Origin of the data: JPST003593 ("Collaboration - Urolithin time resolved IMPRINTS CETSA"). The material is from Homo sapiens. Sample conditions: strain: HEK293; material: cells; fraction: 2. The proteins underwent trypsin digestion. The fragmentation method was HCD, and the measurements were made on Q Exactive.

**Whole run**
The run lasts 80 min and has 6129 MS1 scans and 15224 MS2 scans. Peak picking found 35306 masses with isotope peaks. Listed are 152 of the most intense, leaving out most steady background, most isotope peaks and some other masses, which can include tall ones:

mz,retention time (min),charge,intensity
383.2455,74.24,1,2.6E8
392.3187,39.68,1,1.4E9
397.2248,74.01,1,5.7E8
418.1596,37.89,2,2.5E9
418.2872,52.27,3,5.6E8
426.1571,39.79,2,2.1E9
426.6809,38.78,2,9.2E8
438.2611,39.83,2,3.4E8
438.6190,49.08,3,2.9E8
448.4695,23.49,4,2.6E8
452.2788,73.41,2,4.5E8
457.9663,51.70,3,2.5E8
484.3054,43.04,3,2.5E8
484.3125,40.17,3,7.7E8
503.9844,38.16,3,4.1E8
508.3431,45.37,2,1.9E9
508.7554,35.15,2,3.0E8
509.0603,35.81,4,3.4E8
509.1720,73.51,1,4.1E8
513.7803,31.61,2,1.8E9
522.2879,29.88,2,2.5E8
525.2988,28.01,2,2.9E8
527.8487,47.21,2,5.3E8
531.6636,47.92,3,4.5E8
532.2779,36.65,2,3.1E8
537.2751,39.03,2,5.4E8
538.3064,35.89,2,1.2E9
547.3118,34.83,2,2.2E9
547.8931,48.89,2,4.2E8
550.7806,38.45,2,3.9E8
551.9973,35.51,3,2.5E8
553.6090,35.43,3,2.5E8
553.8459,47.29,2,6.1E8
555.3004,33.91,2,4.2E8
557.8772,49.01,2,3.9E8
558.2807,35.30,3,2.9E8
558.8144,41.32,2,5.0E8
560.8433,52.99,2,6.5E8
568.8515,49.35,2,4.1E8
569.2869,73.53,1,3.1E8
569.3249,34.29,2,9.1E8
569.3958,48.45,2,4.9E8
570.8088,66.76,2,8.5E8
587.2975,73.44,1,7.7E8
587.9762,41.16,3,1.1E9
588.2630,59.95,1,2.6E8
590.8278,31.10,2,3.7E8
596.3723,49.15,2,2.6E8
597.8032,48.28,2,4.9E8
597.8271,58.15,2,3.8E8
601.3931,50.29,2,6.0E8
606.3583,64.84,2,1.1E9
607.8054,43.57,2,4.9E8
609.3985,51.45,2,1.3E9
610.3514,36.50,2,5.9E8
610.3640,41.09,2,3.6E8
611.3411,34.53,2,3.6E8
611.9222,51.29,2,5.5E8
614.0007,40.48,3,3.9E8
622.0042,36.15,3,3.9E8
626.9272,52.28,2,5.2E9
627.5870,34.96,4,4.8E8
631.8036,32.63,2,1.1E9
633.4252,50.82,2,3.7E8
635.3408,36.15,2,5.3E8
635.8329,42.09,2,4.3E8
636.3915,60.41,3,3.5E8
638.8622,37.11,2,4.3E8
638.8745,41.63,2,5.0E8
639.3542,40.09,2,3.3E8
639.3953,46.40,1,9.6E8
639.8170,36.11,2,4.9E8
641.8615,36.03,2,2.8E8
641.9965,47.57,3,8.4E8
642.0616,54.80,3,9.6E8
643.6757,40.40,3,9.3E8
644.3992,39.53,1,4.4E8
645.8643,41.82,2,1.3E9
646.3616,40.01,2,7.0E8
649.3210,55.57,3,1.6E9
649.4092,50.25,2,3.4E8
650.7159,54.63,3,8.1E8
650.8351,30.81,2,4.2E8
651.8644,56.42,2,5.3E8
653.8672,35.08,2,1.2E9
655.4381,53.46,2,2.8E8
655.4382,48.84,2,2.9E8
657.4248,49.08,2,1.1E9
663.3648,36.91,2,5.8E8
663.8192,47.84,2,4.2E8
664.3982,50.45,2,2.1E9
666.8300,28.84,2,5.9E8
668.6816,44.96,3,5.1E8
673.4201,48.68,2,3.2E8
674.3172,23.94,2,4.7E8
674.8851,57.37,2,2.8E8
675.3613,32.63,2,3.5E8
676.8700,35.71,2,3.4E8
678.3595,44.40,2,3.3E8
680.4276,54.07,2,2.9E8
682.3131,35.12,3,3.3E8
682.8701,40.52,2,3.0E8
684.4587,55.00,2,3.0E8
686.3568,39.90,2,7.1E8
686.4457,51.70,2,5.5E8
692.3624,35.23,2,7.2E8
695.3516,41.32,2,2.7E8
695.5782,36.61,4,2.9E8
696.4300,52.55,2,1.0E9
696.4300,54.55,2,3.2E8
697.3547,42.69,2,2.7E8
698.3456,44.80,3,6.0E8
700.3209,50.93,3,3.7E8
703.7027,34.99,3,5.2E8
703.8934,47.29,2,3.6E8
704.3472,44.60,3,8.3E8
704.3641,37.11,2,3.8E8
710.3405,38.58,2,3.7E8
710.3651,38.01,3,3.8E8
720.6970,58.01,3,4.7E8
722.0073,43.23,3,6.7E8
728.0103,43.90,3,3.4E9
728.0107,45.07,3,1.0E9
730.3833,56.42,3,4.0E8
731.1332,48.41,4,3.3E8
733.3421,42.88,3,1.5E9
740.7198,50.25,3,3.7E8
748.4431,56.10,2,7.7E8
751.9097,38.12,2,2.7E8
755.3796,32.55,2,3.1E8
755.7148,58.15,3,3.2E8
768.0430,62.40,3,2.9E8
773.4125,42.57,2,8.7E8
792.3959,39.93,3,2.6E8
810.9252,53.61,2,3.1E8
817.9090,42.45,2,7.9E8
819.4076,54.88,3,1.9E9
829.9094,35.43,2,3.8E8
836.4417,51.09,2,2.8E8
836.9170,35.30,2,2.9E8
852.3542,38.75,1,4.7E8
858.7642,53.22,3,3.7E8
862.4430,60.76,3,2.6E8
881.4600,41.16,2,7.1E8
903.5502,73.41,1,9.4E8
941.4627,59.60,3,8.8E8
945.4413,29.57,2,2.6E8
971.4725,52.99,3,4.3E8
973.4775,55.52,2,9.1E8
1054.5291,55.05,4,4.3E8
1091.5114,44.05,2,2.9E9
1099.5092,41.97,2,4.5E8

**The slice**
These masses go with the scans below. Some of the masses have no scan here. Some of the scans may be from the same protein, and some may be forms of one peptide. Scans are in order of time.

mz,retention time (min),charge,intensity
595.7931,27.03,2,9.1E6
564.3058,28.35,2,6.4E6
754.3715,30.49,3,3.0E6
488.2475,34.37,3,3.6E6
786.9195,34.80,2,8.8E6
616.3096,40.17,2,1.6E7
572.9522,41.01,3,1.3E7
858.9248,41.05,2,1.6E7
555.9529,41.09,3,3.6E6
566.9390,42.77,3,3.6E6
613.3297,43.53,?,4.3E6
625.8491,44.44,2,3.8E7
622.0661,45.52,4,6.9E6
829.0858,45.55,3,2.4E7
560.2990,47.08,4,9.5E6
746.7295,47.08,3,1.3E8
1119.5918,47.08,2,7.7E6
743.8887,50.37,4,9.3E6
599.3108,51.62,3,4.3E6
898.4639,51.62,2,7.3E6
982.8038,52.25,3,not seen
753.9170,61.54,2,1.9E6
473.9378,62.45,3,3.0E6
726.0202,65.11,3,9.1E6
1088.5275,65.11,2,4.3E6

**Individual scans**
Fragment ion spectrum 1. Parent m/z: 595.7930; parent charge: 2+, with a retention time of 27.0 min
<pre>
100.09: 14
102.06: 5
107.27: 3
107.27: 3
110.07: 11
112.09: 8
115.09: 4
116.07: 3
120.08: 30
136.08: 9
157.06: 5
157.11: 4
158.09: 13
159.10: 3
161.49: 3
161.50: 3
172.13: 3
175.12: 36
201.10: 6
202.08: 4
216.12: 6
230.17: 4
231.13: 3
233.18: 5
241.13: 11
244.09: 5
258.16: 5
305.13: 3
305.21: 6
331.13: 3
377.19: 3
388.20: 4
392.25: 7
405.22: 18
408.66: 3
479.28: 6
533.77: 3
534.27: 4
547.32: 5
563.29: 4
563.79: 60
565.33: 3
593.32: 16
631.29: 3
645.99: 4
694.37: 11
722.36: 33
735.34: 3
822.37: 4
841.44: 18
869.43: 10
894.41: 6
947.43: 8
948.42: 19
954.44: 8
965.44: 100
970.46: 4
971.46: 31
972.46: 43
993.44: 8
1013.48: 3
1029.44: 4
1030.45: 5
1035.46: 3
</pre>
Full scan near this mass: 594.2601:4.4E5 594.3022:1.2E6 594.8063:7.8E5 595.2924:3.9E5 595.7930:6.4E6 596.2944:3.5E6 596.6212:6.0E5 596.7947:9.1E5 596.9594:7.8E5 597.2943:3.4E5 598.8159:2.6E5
Matches:
* (tmtpro)-SSNEFM(ox)R (prob. 98%)
From: Fanconi anemia group I protein (FANCI, Q9NVI1)
Annotated peaks:
* 102.06 = immonium E
* 112.09 = immonium R-17
* 120.08 = immonium F
* 157.11 = y1-18
* 158.09 = y1-17
* 175.12 = y1
* 258.16 = y2-64
* 305.13 = y2-17
* 305.21 = tag ion
* 331.13 = int(SNE)
* 392.25 = b1
* 405.22 = y3-64
* 479.28 = b2
* 534.27 = y4-64
* 563.79 = precursor-64^2
* 565.33 = a3
* 593.32 = b3
* 694.37 = a4
* 722.36 = b4
* 735.34 = y6-64
* 841.44 = a5
* 869.43 = b5

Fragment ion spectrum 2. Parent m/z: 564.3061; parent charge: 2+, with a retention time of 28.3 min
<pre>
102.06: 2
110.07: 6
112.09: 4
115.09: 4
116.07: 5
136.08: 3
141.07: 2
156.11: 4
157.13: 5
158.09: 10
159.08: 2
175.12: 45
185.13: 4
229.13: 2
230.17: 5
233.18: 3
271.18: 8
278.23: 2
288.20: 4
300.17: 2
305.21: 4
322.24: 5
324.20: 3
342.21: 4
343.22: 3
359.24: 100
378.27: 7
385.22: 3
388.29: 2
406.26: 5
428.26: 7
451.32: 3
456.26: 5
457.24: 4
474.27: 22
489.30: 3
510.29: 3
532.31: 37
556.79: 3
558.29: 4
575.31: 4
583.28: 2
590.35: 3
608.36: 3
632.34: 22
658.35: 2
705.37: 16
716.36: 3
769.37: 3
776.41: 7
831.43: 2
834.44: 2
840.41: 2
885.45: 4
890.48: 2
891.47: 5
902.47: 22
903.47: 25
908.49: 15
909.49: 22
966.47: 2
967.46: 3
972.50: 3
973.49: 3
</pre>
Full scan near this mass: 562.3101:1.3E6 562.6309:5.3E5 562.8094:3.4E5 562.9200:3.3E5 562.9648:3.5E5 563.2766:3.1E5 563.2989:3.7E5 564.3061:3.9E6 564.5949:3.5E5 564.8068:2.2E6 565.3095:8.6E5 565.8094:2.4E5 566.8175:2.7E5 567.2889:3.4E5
Matches:
* (tmtpro)-TM(ox)TN(deam)ALR (prob. 99%)
From: 26S proteasome non-ATPase regulatory subunit 3 (PSMD3, O43242)
Annotated peaks:
* 112.09 = immonium R-17
* 157.13 = int(AL-28)
* 158.09 = y1-17
* 175.12 = y1
* 185.13 = int(AL)
* 271.18 = y2-17
* 288.20 = y2
* 305.21 = tag ion
* 342.21 = y3-17
* 359.24 = y3
* 378.27 = a1
* 406.26 = b1
* 456.26 = y4-18
* 457.24 = y4-17
* 474.27 = y4
* 489.30 = b2-64
* 532.31 = precursor-64^2
* 558.29 = y5-17
* 575.31 = y5
* 590.35 = b3-64
* 658.35 = y6-64
* 705.37 = b4-64
* 769.37 = b4
* 776.41 = b5-64
* 840.41 = b5

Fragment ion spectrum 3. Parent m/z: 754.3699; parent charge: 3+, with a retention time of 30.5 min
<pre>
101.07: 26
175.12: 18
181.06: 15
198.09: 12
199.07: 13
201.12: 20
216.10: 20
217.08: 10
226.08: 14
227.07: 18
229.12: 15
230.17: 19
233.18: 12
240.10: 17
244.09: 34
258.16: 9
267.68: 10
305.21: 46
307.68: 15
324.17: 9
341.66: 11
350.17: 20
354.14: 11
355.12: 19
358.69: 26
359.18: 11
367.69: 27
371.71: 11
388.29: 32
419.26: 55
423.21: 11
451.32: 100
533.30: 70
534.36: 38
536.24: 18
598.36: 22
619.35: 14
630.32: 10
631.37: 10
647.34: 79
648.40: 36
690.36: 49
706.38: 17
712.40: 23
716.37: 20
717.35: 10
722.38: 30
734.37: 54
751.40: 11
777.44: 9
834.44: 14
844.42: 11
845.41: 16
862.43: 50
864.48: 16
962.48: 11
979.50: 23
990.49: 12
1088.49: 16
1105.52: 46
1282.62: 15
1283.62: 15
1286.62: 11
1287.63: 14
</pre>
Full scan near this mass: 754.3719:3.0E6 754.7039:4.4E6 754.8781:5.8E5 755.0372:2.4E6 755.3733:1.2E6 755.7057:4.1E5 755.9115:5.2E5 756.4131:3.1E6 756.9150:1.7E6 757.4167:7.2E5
Matches:
* (tmtpro)-NNNSQQDIDSENM(ox)K(tmtpro) (prob. 99%)
From: Biorientation of chromosomes in cell division protein 1-like 1 (BOD1L1, Q8NFC6)
Annotated peaks:
* 101.07 = immonium Q
* 198.09 = int(SQ-18)
* 199.07 = int(SE-18)
* 201.12 = int(DI-28)
* 216.10 = int(SQ)
* 217.08 = int(SE)
* 229.12 = int(DI)
* 244.09 = int(QD)
* 305.21 = tag ion
* 419.26 = b1
* 451.32 = y1
* 533.30 = b2
* 534.36 = y2-64
* 598.36 = y2
* 619.35 = a3
* 630.32 = b3-17
* 647.34 = b3
* 648.40 = y3-64
* 706.38 = a4
* 712.40 = y3
* 716.37 = b4-18
* 717.35 = b4-17
* 734.37 = b4
* 777.44 = y4-64
* 834.44 = a5
* 844.42 = b5-18
* 845.41 = b5-17
* 862.43 = b5
* 864.48 = y5-64
* 979.50 = y6-64
* 990.49 = b6
* 1088.49 = b7-17
* 1105.52 = b7

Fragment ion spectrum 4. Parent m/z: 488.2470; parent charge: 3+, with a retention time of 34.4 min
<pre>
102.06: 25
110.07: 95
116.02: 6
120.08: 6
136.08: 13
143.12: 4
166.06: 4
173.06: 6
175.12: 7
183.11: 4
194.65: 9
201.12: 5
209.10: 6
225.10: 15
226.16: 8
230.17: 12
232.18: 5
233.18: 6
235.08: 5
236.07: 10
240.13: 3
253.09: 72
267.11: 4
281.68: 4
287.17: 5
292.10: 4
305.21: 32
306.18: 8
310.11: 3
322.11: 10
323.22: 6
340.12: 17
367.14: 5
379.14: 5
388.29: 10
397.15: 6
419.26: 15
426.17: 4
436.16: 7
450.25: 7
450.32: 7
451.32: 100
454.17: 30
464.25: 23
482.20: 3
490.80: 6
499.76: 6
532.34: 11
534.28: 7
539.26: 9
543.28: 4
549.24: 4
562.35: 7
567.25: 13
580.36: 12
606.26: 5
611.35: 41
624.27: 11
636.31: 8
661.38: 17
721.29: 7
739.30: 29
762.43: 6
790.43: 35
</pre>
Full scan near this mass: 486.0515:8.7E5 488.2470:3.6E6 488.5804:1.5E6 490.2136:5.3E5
Matches:
* DHSGGIGDIC(cam)K(tmtpro) (prob. 99%)
From: Endoribonuclease LACTB2 (LACTB2, Q53H82)
Annotated peaks:
* 110.07 = immonium H
* 173.06 = int(GD)
* 225.10 = a2
* 226.16 = y1^2
* 235.08 = b2-18
* 253.09 = b2
* 305.21 = tag ion
* 306.18 = y2^2
* 322.11 = b3-18
* 340.12 = b3
* 379.14 = b4-18
* 397.15 = b4
* 426.17 = a5
* 436.16 = b5-18
* 451.32 = y1
* 454.17 = b5
* 539.26 = a6
* 549.24 = b6-18
* 567.25 = b6
* 606.26 = b7-18
* 611.35 = y2
* 624.27 = b7
* 721.29 = b8-18
* 739.30 = b8

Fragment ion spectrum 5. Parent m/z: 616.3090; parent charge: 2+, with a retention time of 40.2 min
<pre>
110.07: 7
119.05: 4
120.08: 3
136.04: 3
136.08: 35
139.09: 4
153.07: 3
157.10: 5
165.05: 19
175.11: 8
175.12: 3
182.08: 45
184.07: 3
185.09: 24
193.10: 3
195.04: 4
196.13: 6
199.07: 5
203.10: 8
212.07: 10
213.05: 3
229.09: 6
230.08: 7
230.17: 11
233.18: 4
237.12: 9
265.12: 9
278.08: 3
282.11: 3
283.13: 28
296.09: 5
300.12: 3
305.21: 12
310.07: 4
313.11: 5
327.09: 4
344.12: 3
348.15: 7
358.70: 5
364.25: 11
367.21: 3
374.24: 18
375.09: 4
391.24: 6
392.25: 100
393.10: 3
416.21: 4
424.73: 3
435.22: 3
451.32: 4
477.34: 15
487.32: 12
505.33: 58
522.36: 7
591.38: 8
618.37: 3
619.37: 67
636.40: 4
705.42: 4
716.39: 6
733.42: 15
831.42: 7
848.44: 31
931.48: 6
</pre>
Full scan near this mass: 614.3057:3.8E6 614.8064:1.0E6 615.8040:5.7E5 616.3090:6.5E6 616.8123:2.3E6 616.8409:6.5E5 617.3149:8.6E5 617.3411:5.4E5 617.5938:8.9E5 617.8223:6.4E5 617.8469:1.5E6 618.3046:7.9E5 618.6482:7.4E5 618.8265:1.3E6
Matches:
* (tmtpro)-SINNDTTY (prob. 99%)
From: Endoribonuclease LACTB2 (LACTB2, Q53H82)
Annotated peaks:
* 136.08 = immonium Y
* 175.11 = int(TT-28)
* 182.08 = y1
* 185.09 = int(TT-18)
* 203.10 = int(TT)
* 229.09 = int(NN)
* 230.08 = int(ND)
* 265.12 = y2-18
* 283.13 = y2
* 305.21 = tag ion
* 344.12 = int(NND)
* 364.25 = a1
* 392.25 = b1
* 477.34 = a2
* 487.32 = b2-18
* 505.33 = b2
* 591.38 = a3
* 619.37 = b3
* 705.42 = a4
* 716.39 = b4-17
* 733.42 = b4
* 831.42 = b5-17
* 848.44 = b5
* 931.48 = b6-18

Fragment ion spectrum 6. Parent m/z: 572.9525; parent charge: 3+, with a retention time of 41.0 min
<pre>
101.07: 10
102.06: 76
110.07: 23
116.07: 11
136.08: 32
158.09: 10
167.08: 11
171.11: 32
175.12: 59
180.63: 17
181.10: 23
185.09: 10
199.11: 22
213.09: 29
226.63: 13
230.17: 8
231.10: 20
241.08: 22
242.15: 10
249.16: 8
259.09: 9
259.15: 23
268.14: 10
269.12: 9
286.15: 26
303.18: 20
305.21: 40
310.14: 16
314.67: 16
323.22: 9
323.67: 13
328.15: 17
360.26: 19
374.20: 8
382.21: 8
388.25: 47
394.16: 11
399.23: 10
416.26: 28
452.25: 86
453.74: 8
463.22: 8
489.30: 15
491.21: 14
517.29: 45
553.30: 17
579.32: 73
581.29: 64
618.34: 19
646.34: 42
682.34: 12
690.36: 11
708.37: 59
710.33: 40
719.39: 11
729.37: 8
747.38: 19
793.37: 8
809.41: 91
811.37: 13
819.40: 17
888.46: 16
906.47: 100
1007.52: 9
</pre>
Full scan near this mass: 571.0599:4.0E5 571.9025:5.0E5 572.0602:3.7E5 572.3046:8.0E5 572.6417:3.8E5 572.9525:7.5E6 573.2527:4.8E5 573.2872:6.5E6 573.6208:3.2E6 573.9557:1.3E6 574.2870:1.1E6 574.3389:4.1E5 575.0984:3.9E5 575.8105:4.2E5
Matches:
* (tmtpro)-M(ox)EETPTEYLQR (prob. 99%)
From: ATP-binding cassette sub-family F member 1 (ABCF1, Q8NE71)
Annotated peaks:
* 101.07 = immonium Q
* 102.06 = immonium E
* 136.08 = immonium Y
* 158.09 = y1-17
* 171.11 = int(TP-28)
* 175.12 = y1
* 181.10 = int(TP-18)
* 199.11 = int(TP)
* 213.09 = int(ET-18)
* 231.10 = int(ET)
* 241.08 = int(EE-18)
* 242.15 = int(LQ)
* 259.09 = int(EE)
* 286.15 = y2-17
* 303.18 = y2
* 305.21 = tag ion
* 310.14 = int(ETP-18)
* 328.15 = int(ETP)
* 394.16 = int(TEY)
* 399.23 = y3-17
* 416.26 = y3
* 452.25 = b1
* 453.74 = y7^2
* 491.21 = int(PTEY)
* 517.29 = b2-64
* 553.30 = a2
* 579.32 = y4
* 581.29 = b2
* 646.34 = b3-64
* 682.34 = a3
* 690.36 = y5-18
* 708.37 = y5
* 710.33 = b3
* 747.38 = b4-64
* 793.37 = b4-18
* 809.41 = y6
* 811.37 = b4
* 888.46 = y7-18
* 906.47 = y7
* 1007.52 = y8

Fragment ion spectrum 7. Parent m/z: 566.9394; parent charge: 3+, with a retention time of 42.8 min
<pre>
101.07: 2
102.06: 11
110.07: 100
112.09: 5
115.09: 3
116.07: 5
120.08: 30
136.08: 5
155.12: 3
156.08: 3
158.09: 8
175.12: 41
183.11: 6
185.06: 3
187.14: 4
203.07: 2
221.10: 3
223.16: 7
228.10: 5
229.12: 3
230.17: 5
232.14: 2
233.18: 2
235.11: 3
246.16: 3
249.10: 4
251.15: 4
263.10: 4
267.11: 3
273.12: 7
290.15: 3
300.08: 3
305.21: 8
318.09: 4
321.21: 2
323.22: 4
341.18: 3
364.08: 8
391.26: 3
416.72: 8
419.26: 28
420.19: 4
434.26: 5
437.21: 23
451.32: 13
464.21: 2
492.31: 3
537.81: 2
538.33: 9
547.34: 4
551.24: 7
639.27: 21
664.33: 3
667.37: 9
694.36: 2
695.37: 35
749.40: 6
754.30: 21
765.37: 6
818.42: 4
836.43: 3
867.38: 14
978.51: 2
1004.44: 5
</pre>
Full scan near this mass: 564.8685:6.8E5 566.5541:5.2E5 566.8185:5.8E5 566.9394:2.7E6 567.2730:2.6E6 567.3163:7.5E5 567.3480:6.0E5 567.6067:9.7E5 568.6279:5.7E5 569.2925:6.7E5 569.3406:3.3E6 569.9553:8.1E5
Matches:
* (tmtpro)-NFEHLN(deam)SDFDR (prob. 99%)
From: NADP-dependent malic enzyme (ME1, P48163)
Annotated peaks:
* 102.06 = immonium E
* 110.07 = immonium H
* 112.09 = immonium R-17
* 120.08 = immonium F
* 158.09 = y1-17
* 175.12 = y1
* 185.06 = int(N(deam)S-18)
* 203.07 = int(N(deam)S)
* 223.16 = int(HL-28)
* 229.12 = int(LN(deam))
* 235.11 = int(DF-28)
* 249.10 = int(EH-18)
* 251.15 = int(HL)
* 263.10 = int(DF)
* 267.11 = int(EH)
* 273.12 = y2-17
* 290.15 = y2
* 300.08 = int(N(deam)SD-18)
* 305.21 = tag ion
* 318.09 = int(N(deam)SD)
* 391.26 = a1
* 416.72 = b4^2
* 419.26 = b1
* 420.19 = y3-17
* 437.21 = y3
* 538.33 = a2
* 639.27 = y5
* 667.37 = a3
* 695.37 = b3
* 754.30 = y6
* 867.38 = y7
* 1004.44 = y8

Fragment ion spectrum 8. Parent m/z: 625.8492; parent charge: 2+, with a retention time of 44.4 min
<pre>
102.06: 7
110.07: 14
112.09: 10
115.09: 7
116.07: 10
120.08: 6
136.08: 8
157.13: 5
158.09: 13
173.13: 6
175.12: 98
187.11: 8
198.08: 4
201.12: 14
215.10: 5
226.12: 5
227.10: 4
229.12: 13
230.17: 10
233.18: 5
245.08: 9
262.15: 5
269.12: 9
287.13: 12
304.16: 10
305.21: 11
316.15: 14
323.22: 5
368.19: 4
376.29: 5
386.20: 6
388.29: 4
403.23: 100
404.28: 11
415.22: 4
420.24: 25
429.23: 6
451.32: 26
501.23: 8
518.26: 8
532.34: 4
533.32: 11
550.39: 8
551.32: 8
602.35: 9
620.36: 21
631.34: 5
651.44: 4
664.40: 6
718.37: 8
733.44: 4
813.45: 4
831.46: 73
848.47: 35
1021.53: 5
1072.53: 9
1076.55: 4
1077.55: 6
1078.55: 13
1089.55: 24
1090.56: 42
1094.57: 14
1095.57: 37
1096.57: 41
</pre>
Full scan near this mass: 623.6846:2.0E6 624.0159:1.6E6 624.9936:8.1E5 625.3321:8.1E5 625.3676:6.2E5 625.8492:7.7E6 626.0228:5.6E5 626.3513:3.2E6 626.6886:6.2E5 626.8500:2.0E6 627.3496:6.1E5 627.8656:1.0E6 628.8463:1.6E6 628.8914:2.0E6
Matches:
* (tmtpro)-DISIDVER (prob. 99%)
From: Biorientation of chromosomes in cell division protein 1-like 1 (BOD1L1, Q8NFC6)
Annotated peaks:
* 102.06 = immonium E
* 112.09 = immonium R-17
* 158.09 = y1-17
* 173.13 = int(IS-28)
* 175.12 = y1
* 187.11 = int(DV-28)
* 201.12 = int(IS)
* 215.10 = int(DV)
* 229.12 = int(ID)
* 287.13 = y2-17
* 304.16 = y2
* 305.21 = tag ion
* 316.15 = int(SID)
* 386.20 = y3-17
* 403.23 = y3
* 415.22 = int(SIDV)
* 420.24 = b1
* 429.23 = int(ISID)
* 501.23 = y4-17
* 518.26 = y4
* 533.32 = b2
* 602.35 = b3-18
* 620.36 = b3
* 631.34 = y5
* 718.37 = y6
* 733.44 = b4
* 813.45 = y7-18
* 831.46 = y7
* 848.47 = b5

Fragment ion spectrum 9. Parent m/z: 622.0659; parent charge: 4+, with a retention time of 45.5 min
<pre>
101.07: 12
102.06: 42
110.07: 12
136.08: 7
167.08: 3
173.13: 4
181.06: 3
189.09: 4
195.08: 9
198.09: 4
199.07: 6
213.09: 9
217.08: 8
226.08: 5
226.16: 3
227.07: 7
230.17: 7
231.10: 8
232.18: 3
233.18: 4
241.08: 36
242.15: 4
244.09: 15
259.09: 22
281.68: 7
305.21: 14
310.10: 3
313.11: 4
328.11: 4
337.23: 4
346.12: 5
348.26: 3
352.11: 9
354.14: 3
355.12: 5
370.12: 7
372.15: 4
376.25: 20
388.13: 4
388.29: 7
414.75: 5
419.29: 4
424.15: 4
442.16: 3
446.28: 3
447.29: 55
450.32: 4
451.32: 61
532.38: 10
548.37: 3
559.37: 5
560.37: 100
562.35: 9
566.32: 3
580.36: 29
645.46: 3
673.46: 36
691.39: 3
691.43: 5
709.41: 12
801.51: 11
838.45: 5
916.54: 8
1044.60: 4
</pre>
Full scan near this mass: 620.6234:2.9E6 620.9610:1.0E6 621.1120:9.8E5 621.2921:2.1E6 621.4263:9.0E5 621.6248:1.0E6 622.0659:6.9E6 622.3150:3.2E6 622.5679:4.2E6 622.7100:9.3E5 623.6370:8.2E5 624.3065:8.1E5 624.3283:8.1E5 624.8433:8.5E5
Matches:
* (tmtpro)-AALIQDQSEEEEEEEK(tmtpro) (prob. 99%)
From: ATP-binding cassette sub-family F member 1 (ABCF1, Q8NE71)
Annotated peaks:
* 101.07 = immonium Q
* 102.06 = immonium E
* 189.09 = int(SE-28)
* 199.07 = int(SE-18)
* 217.08 = int(SE)
* 226.16 = y1^2
* 231.10 = int(EE-28)
* 241.08 = int(EE-18)
* 242.15 = int(IQ)
* 244.09 = int(QD)
* 259.09 = int(EE)
* 281.68 = y2-18^2
* 305.21 = tag ion
* 328.11 = int(SEE-18)
* 346.12 = int(SEE)
* 348.26 = a1
* 370.12 = int(EEE-18)
* 372.15 = int(QDQ)
* 376.25 = b1
* 388.13 = int(EEE)
* 419.29 = a2
* 447.29 = b2
* 451.32 = y1
* 532.38 = a3
* 560.37 = b3
* 562.35 = y2-18
* 580.36 = y2
* 645.46 = a4
* 673.46 = b4
* 691.39 = y3-18
* 709.41 = y3
* 801.51 = b5
* 838.45 = y4
* 916.54 = b6
* 1044.60 = b7

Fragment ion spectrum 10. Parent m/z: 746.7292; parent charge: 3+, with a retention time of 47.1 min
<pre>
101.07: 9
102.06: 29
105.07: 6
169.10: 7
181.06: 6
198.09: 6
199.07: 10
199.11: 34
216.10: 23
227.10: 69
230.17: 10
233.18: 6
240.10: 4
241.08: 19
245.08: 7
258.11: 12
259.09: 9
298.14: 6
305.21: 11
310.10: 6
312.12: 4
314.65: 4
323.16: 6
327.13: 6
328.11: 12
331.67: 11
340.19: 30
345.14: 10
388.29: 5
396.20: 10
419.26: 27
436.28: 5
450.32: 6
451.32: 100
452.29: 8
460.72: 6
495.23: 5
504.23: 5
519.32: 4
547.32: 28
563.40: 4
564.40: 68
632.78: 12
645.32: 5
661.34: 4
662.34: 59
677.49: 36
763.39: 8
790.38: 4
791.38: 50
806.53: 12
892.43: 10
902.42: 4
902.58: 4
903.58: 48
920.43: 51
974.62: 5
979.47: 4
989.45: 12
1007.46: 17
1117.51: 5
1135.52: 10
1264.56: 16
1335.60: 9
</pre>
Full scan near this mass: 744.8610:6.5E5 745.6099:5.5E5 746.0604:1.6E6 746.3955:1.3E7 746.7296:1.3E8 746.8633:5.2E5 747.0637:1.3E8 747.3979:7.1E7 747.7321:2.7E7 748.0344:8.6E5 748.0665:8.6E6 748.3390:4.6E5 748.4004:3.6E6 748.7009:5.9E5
Matches:
* (tmtpro)-NQDEESQEAPELLK(tmtpro) (prob. 99%)
From: ATP-binding cassette sub-family F member 1 (ABCF1, Q8NE71)
Annotated peaks:
* 101.07 = immonium Q
* 102.06 = immonium E
* 169.10 = int(AP)
* 198.09 = int(SQ-18)
* 199.11 = int(PE-28)
* 216.10 = int(SQ)
* 227.10 = int(PE)
* 240.10 = int(QE-18)
* 241.08 = int(EE-18)
* 245.08 = int(DE)
* 258.11 = int(QE)
* 259.09 = int(EE)
* 298.14 = int(EAP)
* 305.21 = tag ion
* 327.13 = int(ESQ-18)
* 340.19 = int(PEL)
* 345.14 = int(ESQ)
* 419.26 = b1
* 451.32 = y1
* 452.29 = y5^2
* 519.32 = a2
* 547.32 = b2
* 564.40 = y2
* 645.32 = b3-17
* 662.34 = b3
* 677.49 = y3
* 763.39 = a4
* 791.38 = b4
* 806.53 = y4
* 892.43 = a5
* 902.42 = b5-18
* 903.58 = y5
* 920.43 = b5
* 974.62 = y6
* 979.47 = a6
* 989.45 = b6-18
* 1007.46 = b6
* 1117.51 = b7-18
* 1135.52 = b7
* 1264.56 = b8
* 1335.60 = b9

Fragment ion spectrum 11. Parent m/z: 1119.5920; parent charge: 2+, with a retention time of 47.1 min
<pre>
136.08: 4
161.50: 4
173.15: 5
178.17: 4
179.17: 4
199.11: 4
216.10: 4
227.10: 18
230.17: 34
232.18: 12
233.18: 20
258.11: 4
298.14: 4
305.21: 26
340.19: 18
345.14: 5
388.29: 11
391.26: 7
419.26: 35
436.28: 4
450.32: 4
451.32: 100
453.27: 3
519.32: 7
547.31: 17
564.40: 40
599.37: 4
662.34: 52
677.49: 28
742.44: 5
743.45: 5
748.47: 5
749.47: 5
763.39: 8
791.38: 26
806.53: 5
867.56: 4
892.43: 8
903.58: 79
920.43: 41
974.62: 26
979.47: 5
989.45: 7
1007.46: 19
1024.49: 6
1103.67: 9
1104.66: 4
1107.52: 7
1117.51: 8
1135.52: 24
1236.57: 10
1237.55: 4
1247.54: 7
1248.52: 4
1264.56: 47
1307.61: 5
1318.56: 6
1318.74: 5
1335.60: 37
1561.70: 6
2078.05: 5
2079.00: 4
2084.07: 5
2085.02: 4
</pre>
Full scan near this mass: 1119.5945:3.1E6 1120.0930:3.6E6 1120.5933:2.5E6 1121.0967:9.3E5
Same neutral mass as scan 10, in a different charge state and at about the same time. Recurring here: that scan's b8, b9, y1, y2, y3, y4, y5 and y6.
Matches:
* (tmtpro)-NQDEESQEAPELLK(tmtpro) (prob. 99%)
From: ATP-binding cassette sub-family F member 1 (ABCF1, Q8NE71)
Annotated peaks:
* 199.11 = int(PE-28)
* 216.10 = int(SQ)
* 227.10 = int(PE)
* 258.11 = int(QE)
* 298.14 = int(EAP)
* 305.21 = tag ion
* 340.19 = int(PEL)
* 345.14 = int(ESQ)
* 391.26 = a1
* 419.26 = b1
* 451.32 = y1
* 453.27 = int(PELL)
* 519.32 = a2
* 547.31 = b2
* 564.40 = y2
* 662.34 = b3
* 677.49 = y3
* 763.39 = a4
* 791.38 = b4
* 806.53 = y4
* 892.43 = a5
* 903.58 = y5
* 920.43 = b5
* 974.62 = y6
* 979.47 = a6
* 989.45 = b6-18
* 1007.46 = b6
* 1103.67 = y7
* 1107.52 = a7
* 1117.51 = b7-18
* 1135.52 = b7
* 1236.57 = a8
* 1247.54 = b8-17
* 1264.56 = b8
* 1307.61 = a9
* 1318.56 = b9-17
* 1335.60 = b9
* 1561.70 = b11

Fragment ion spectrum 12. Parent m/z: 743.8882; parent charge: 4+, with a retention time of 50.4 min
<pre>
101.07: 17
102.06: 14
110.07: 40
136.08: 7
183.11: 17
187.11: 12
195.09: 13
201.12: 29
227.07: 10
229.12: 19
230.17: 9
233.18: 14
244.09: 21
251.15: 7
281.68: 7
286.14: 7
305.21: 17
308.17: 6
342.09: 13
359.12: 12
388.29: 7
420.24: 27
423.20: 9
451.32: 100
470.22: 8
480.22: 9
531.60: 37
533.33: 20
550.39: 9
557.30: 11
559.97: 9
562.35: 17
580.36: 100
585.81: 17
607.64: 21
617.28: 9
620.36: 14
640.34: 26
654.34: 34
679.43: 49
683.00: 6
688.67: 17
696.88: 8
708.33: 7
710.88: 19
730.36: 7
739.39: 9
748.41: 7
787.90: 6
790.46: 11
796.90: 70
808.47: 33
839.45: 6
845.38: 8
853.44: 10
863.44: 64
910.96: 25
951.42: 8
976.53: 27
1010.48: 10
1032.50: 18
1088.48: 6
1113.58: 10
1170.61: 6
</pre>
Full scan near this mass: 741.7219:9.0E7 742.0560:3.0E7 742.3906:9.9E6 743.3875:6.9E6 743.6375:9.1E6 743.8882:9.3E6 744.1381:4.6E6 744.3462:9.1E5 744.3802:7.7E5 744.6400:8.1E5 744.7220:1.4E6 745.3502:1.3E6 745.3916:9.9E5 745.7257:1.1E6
Matches:
* (tmtpro)-DLSQDIHGHLGDIDQDVEVEK(tmtpro) via the M+2 peak (prob. 99%)
From: Fanconi anemia group I protein (FANCI, Q9NVI1)
Annotated peaks:
* 101.07 = immonium Q
* 102.06 = immonium E
* 110.07 = immonium H
* 183.11 = int(LS-18)
* 195.09 = int(HG)
* 201.12 = int(LS)
* 229.12 = int(DI)
* 244.09 = int(QD)
* 251.15 = int(IH)
* 281.68 = y2-18^2
* 286.14 = int(LGD)
* 305.21 = tag ion
* 308.17 = int(IHG)
* 359.12 = int(DQD)
* 420.24 = b1
* 423.20 = int(DIHG)
* 451.32 = y1
* 531.60 = b12^3
* 533.33 = b2
* 557.30 = b7^2
* 562.35 = y2-18
* 580.36 = y2
* 585.81 = b8^2
* 607.64 = b14^3
* 620.36 = b3
* 654.34 = b9^2
* 679.43 = y3
* 688.67 = b16^3
* 710.88 = b10^2
* 739.39 = b11^2
* 748.41 = b4
* 787.90 = b12-18^2
* 790.46 = y4-18
* 796.90 = b12^2
* 808.47 = y4
* 853.44 = b13^2
* 863.44 = b5
* 910.96 = b14^2
* 976.53 = b6
* 1032.50 = b16^2
* 1113.58 = b7
* 1170.61 = b8

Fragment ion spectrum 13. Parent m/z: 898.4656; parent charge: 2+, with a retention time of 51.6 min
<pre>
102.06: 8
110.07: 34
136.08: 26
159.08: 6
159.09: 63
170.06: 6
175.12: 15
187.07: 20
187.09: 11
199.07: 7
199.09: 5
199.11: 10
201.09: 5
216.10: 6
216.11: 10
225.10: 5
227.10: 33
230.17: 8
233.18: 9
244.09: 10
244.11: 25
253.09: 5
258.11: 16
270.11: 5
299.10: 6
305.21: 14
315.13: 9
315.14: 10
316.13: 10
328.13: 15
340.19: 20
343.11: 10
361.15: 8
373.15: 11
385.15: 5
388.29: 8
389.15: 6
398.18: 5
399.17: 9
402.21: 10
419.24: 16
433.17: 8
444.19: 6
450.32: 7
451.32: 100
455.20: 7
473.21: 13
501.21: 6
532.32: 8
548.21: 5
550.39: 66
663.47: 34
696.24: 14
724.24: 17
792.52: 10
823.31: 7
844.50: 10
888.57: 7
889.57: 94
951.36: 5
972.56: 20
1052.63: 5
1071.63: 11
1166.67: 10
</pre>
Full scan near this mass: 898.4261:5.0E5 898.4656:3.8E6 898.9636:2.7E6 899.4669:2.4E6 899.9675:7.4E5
Matches:
* GEAGWEGGYPEIVK(tmtpro) (prob. 99%)
From: RNA cytosine C(5)-methyltransferase NSUN2 (NSUN2, Q08J23)
Annotated peaks:
* 102.06 = immonium E
* 136.08 = immonium Y
* 159.08 = a2
* 159.09 = immonium W
* 187.07 = b2
* 199.11 = int(PE-28)
* 201.09 = int(EA)
* 216.11 = int(GW-28)
* 227.10 = int(PE)
* 244.09 = int(EGG)
* 244.11 = int(GW)
* 258.11 = b3
* 305.21 = tag ion
* 315.13 = b4
* 315.14 = int(AGW)
* 316.13 = int(WE)
* 340.19 = int(PEI)
* 373.15 = int(GWE)
* 444.19 = int(EAGW)
* 451.32 = y1
* 473.21 = a5
* 501.21 = b5
* 550.39 = y2
* 663.47 = y3
* 792.52 = y4
* 889.57 = y5
* 1052.63 = y6
* 1166.67 = y8

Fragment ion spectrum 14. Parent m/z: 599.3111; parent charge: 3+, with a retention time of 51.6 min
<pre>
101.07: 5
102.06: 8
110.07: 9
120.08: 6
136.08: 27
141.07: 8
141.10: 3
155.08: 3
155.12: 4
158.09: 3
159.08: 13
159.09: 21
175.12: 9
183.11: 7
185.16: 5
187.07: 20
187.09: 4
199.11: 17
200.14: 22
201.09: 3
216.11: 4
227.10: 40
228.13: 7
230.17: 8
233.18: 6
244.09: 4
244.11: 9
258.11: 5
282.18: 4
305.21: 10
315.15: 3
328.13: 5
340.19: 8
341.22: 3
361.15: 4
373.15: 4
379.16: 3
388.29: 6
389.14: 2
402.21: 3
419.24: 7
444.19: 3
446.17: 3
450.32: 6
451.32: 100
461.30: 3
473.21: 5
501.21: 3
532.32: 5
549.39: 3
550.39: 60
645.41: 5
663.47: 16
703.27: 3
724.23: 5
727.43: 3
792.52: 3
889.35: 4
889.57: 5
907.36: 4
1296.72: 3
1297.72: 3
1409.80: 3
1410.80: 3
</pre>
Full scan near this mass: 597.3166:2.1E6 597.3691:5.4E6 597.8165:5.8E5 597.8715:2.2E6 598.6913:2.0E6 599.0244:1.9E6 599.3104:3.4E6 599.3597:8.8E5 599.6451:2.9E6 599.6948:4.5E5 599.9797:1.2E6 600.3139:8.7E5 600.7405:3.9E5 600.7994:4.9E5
Same neutral mass as scan 13, in a different charge state and at about the same time. Recurring here: that scan's b2, b3, b5, y1, y2, y3, y4 and y5.
Matches:
* GEAGWEGGYPEIVK(tmtpro) (prob. 99%)
From: RNA cytosine C(5)-methyltransferase NSUN2 (NSUN2, Q08J23)
Annotated peaks:
* 102.06 = immonium E
* 136.08 = immonium Y
* 159.08 = a2
* 159.09 = immonium W
* 187.07 = b2
* 199.11 = int(PE-28)
* 201.09 = int(EA)
* 216.11 = int(GW-28)
* 227.10 = int(PE)
* 244.09 = int(EGG)
* 244.11 = int(GW)
* 258.11 = b3
* 305.21 = tag ion
* 315.15 = int(AGW)
* 340.19 = int(PEI)
* 373.15 = int(GWE)
* 444.19 = int(EAGW)
* 451.32 = y1
* 473.21 = a5
* 501.21 = b5
* 550.39 = y2
* 663.47 = y3
* 792.52 = y4
* 889.35 = b9-18
* 889.57 = y5
* 907.36 = b9

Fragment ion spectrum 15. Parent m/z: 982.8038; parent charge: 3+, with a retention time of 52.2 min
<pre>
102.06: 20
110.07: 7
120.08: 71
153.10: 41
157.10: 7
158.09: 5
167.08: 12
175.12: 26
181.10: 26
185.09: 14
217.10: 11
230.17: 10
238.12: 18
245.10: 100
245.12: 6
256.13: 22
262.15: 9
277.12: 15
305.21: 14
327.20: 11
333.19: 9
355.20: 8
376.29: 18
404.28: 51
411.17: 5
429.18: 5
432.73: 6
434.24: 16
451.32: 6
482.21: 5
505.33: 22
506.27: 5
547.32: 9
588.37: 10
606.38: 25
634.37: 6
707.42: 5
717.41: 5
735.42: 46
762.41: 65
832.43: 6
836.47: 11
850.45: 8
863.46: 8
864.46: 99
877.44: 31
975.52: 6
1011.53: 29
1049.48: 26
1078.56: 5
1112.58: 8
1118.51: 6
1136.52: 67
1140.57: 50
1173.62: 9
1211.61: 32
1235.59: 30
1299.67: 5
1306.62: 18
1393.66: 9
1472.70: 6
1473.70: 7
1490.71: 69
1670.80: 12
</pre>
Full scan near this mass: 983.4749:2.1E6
Matches:
* (tmtpro)-VTTEEFEAPM(ox)PSAVSGDDSQLTASR via the M+1 peak (prob. 99%)
From: Biorientation of chromosomes in cell division protein 1-like 1 (BOD1L1, Q8NFC6)
Annotated peaks:
* 102.06 = immonium E
* 120.08 = immonium F
* 157.10 = int(PS-28)
* 158.09 = y1-17
* 167.08 = int(PS-18)
* 175.12 = y1
* 185.09 = int(PS)
* 217.10 = int(PM(ox)-28)
* 238.12 = int(PSA-18)
* 245.10 = int(PM(ox))
* 245.12 = y2-17
* 256.13 = int(PSA)
* 262.15 = y2
* 277.12 = int(EF)
* 305.21 = tag ion
* 333.19 = y3
* 355.20 = int(PSAV)
* 376.29 = a1
* 404.28 = b1
* 429.18 = int(PM(ox)PS)
* 434.24 = y4
* 505.33 = b2
* 547.32 = y5
* 588.37 = b3-18
* 606.38 = b3
* 707.42 = a4
* 717.41 = b4-18
* 735.42 = b4
* 762.41 = y7
* 836.47 = a5
* 864.46 = b5
* 877.44 = y8
* 1011.53 = b6
* 1049.48 = y10
* 1112.58 = a7
* 1118.51 = y11-18
* 1136.52 = y11
* 1140.57 = b7
* 1211.61 = b8
* 1235.59 = y12
* 1306.62 = y13
* 1393.66 = y14
* 1472.70 = y15-18
* 1473.70 = y15-18 13C
* 1490.71 = y15
* 1670.80 = y17-64

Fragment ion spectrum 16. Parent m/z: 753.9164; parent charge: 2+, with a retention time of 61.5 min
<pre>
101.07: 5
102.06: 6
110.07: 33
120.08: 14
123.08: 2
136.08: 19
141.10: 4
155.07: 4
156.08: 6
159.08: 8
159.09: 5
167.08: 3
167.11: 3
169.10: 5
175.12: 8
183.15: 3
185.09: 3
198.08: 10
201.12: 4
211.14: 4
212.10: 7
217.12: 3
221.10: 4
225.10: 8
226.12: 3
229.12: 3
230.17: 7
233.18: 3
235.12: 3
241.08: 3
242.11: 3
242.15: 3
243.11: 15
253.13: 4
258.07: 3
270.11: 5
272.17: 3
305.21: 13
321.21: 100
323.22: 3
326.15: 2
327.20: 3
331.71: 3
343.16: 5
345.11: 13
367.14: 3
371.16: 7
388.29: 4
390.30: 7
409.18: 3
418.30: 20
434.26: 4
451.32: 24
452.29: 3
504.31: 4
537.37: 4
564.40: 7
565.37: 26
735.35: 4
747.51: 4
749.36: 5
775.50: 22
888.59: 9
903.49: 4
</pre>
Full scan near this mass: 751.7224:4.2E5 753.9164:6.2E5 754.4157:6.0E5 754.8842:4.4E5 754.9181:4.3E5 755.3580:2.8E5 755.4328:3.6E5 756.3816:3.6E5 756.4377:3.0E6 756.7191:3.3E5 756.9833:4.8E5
Matches:
* (tmtpro)-LFPLIQTM(ox)HS (prob. 98%)
From: Polyadenylate-binding protein 4 (PABPC4, Q13310)
Annotated peaks:
* 101.07 = immonium Q
* 110.07 = immonium H
* 120.08 = immonium F
* 225.10 = y2-18
* 243.11 = y2
* 305.21 = tag ion
* 326.15 = y3-64
* 390.30 = a1
* 418.30 = b1
* 452.29 = int(PLIQ)
* 537.37 = a2
* 565.37 = b2
* 747.51 = a4
* 775.50 = b4
* 888.59 = b5

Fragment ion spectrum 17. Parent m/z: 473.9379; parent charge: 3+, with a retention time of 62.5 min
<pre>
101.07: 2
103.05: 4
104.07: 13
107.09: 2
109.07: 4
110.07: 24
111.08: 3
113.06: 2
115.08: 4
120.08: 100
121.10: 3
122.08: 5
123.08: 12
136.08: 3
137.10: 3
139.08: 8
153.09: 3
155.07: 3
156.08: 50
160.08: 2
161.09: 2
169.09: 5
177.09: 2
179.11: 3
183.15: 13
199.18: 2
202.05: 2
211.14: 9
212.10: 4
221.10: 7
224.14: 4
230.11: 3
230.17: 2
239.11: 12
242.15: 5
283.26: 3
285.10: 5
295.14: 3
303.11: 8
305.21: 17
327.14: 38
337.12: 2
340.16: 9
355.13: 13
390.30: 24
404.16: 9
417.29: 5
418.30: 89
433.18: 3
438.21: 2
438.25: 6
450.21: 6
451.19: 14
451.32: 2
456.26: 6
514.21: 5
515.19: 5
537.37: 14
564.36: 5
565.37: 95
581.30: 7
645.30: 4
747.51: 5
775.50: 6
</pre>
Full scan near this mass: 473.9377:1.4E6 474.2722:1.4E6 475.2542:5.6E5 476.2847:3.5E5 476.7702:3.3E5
Relative to scan 16, this peptide measures about 87.03 Da lighter. Shared peaks include scan 16's b1, b2 and b4. Moved by the same mass: that scan's y2 to 156.08 (y1 here).
Matches:
* (tmtpro)-LFPLIQTM(ox)H (prob. 99%)
From: Polyadenylate-binding protein 4 (PABPC4, Q13310)
Annotated peaks:
* 101.07 = immonium Q
* 110.07 = immonium H
* 120.08 = immonium F
* 156.08 = y1
* 183.15 = int(PL-28)
* 211.14 = int(PL)
* 212.10 = int(QT-18)
* 230.11 = int(QT)
* 239.11 = y2-64
* 242.15 = int(IQ)
* 285.10 = y2-18
* 303.11 = y2
* 305.21 = tag ion
* 340.16 = y3-64
* 390.30 = a1
* 404.16 = y3
* 418.30 = b1
* 514.21 = y4-18
* 515.19 = y4-17
* 537.37 = a2
* 565.37 = b2
* 581.30 = y5-64
* 645.30 = y5
* 747.51 = a4
* 775.50 = b4

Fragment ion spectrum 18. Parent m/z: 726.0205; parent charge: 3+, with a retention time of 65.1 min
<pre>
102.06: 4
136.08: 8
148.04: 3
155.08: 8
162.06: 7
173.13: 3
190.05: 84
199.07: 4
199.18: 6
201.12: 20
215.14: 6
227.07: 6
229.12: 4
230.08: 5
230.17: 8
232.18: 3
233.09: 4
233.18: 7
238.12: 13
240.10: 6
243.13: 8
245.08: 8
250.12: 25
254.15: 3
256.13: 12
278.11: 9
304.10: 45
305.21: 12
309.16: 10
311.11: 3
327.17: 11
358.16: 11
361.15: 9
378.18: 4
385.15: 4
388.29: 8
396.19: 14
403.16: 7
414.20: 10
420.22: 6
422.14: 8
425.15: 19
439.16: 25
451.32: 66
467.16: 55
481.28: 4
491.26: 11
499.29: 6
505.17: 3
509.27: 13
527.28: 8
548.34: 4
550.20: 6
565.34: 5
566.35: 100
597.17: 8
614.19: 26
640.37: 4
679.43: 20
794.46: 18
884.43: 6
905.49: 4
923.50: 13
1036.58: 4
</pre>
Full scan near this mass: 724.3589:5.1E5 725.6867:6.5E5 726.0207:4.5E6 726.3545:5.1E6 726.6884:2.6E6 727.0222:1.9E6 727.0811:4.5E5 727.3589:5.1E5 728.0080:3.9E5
Matches:
* (ac)-M(ox)NYM(ox)PGTASLIEDIDK(tmtpro) (prob. 99%)
From: U6 snRNA-associated Sm-like protein LSm1 (LSM1, O15116)
Annotated peaks:
* 102.06 = immonium E
* 136.08 = immonium Y
* 155.08 = int(PG)
* 162.06 = a1
* 173.13 = int(SL-28)
* 190.05 = b1
* 201.12 = int(SL)
* 215.14 = int(IE-28)
* 227.07 = int(ED-18)
* 229.12 = int(DI)
* 238.12 = int(PGT-18)
* 240.10 = b2-64
* 243.13 = int(IE)
* 245.08 = int(ED)
* 250.12 = int(NY-28)
* 256.13 = int(PGT)
* 278.11 = int(NY)
* 304.10 = b2
* 305.21 = tag ion
* 311.11 = int(YM(ox))
* 327.17 = int(PGTA)
* 358.16 = int(IED)
* 403.16 = b3-64
* 414.20 = int(PGTAS)
* 425.15 = int(NYM(ox))
* 439.16 = a3
* 451.32 = y1
* 467.16 = b3
* 527.28 = int(PGTASL)
* 548.34 = y2-18
* 550.20 = b4-64
* 566.35 = y2
* 597.17 = b4-17
* 614.19 = b4
* 679.43 = y3
* 794.46 = y4
* 905.49 = y5-18
* 923.50 = y5
* 1036.58 = y6

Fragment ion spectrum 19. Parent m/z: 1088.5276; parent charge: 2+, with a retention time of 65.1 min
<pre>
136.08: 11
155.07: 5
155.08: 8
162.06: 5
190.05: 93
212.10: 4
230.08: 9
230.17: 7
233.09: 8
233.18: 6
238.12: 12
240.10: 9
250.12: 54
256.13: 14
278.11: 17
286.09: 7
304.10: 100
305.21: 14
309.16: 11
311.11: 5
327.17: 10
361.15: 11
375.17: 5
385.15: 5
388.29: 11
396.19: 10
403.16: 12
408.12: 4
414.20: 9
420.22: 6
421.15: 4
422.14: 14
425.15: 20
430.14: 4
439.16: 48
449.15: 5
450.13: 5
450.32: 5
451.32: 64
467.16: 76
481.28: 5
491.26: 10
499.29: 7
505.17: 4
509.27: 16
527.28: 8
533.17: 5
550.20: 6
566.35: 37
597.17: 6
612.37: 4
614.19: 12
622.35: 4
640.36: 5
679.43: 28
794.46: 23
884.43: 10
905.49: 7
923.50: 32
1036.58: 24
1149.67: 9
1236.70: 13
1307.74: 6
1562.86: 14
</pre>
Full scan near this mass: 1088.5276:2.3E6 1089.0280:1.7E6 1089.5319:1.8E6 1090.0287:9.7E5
Same neutral mass as scan 18, at another charge and at about the same time. The peaks in common include scan 18's b3, b4, y1, y2, y3, y4, y5 and y6.
Matches:
* (ac)-M(ox)NYM(ox)PGTASLIEDIDK(tmtpro) (prob. 99%)
From: U6 snRNA-associated Sm-like protein LSm1 (LSM1, O15116)
Annotated peaks:
* 136.08 = immonium Y
* 155.08 = int(PG)
* 162.06 = a1
* 190.05 = b1
* 238.12 = int(PGT-18)
* 240.10 = b2-64
* 250.12 = int(NY-28)
* 256.13 = int(PGT)
* 278.11 = int(NY)
* 286.09 = b2-18
* 304.10 = b2
* 305.21 = tag ion
* 311.11 = int(YM(ox))
* 327.17 = int(PGTA)
* 403.16 = b3-64
* 414.20 = int(PGTAS)
* 425.15 = int(NYM(ox))
* 439.16 = a3
* 449.15 = b3-18
* 450.13 = b3-17
* 451.32 = y1
* 467.16 = b3
* 527.28 = int(PGTASL)
* 550.20 = b4-64
* 566.35 = y2
* 597.17 = b4-17
* 614.19 = b4
* 679.43 = y3
* 794.46 = y4
* 905.49 = y5-18
* 923.50 = y5
* 1036.58 = y6
* 1149.67 = y7
* 1236.70 = y8
* 1307.74 = y9
* 1562.86 = y12

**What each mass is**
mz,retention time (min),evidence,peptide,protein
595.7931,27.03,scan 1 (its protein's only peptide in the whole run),(tmtpro)-SSNEFM(ox)R,FANCI (rests on one peptide)
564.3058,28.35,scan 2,(tmtpro)-TM(ox)TN(deam)ALR,PSMD3
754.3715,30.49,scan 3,(tmtpro)-NNNSQQDIDSENM(ox)K(tmtpro),BOD1L1
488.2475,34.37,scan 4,DHSGGIGDIC(cam)K(tmtpro),LACTB2
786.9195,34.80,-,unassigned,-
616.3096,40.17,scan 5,(tmtpro)-SINNDTTY,LACTB2
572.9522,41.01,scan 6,(tmtpro)-M(ox)EETPTEYLQR,ABCF1
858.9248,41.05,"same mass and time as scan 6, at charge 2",(tmtpro)-M(ox)EETPTEYLQR,ABCF1
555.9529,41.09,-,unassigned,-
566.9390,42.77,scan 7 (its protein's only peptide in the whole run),(tmtpro)-NFEHLN(deam)SDFDR,ME1 (rests on one peptide)
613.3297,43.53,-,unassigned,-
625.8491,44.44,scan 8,(tmtpro)-DISIDVER,BOD1L1
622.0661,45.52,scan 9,(tmtpro)-AALIQDQSEEEEEEEK(tmtpro),ABCF1
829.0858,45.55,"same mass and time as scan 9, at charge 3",(tmtpro)-AALIQDQSEEEEEEEK(tmtpro),ABCF1
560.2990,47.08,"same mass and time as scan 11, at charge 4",(tmtpro)-NQDEESQEAPELLK(tmtpro),ABCF1
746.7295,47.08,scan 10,(tmtpro)-NQDEESQEAPELLK(tmtpro),ABCF1
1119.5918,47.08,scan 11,(tmtpro)-NQDEESQEAPELLK(tmtpro),ABCF1
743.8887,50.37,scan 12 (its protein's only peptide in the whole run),(tmtpro)-DLSQDIHGHLGDIDQDVEVEK(tmtpro) via the M+2 peak,FANCI (rests on one peptide)
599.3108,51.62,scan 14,GEAGWEGGYPEIVK(tmtpro),NSUN2
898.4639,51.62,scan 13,GEAGWEGGYPEIVK(tmtpro),NSUN2
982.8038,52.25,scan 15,(tmtpro)-VTTEEFEAPM(ox)PSAVSGDDSQLTASR via the M+1 peak,BOD1L1
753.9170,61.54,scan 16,(tmtpro)-LFPLIQTM(ox)HS,PABPC4
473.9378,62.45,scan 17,(tmtpro)-LFPLIQTM(ox)H,PABPC4
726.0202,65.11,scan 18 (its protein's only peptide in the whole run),(ac)-M(ox)NYM(ox)PGTASLIEDIDK(tmtpro),LSM1 (rests on one peptide)
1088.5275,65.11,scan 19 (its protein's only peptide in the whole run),(ac)-M(ox)NYM(ox)PGTASLIEDIDK(tmtpro),LSM1 (rests on one peptide)

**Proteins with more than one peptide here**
- Scans 1 and 12: 2 peptides of Fanconi anemia group I protein (FANCI, Q9NVI1). These scans cover residues 834-840 and 1048-1068 of its 1328 residues.
- Scans 3, 8 and 15: 3 peptides of Biorientation of chromosomes in cell division protein 1-like 1 (BOD1L1, Q8NFC6). These scans cover residues 1142-1155, 1468-1475 and 2110-2134 of its 3051 residues.
- Scans 4 and 5: 2 peptides of Endoribonuclease LACTB2 (LACTB2, Q53H82). These scans cover residues 81-99 of its 288 residues.
- Scans 6, 9, 10 and 11: 3 peptides of ATP-binding cassette sub-family F member 1 (ABCF1, Q8NE71). These scans cover residues 133-148, 590-603 and 703-713 of its 845 residues.
- Scans 16 and 17: 2 peptides of Polyadenylate-binding protein 4 (PABPC4, Q13310). These scans cover residues 575-584 of its 644 residues.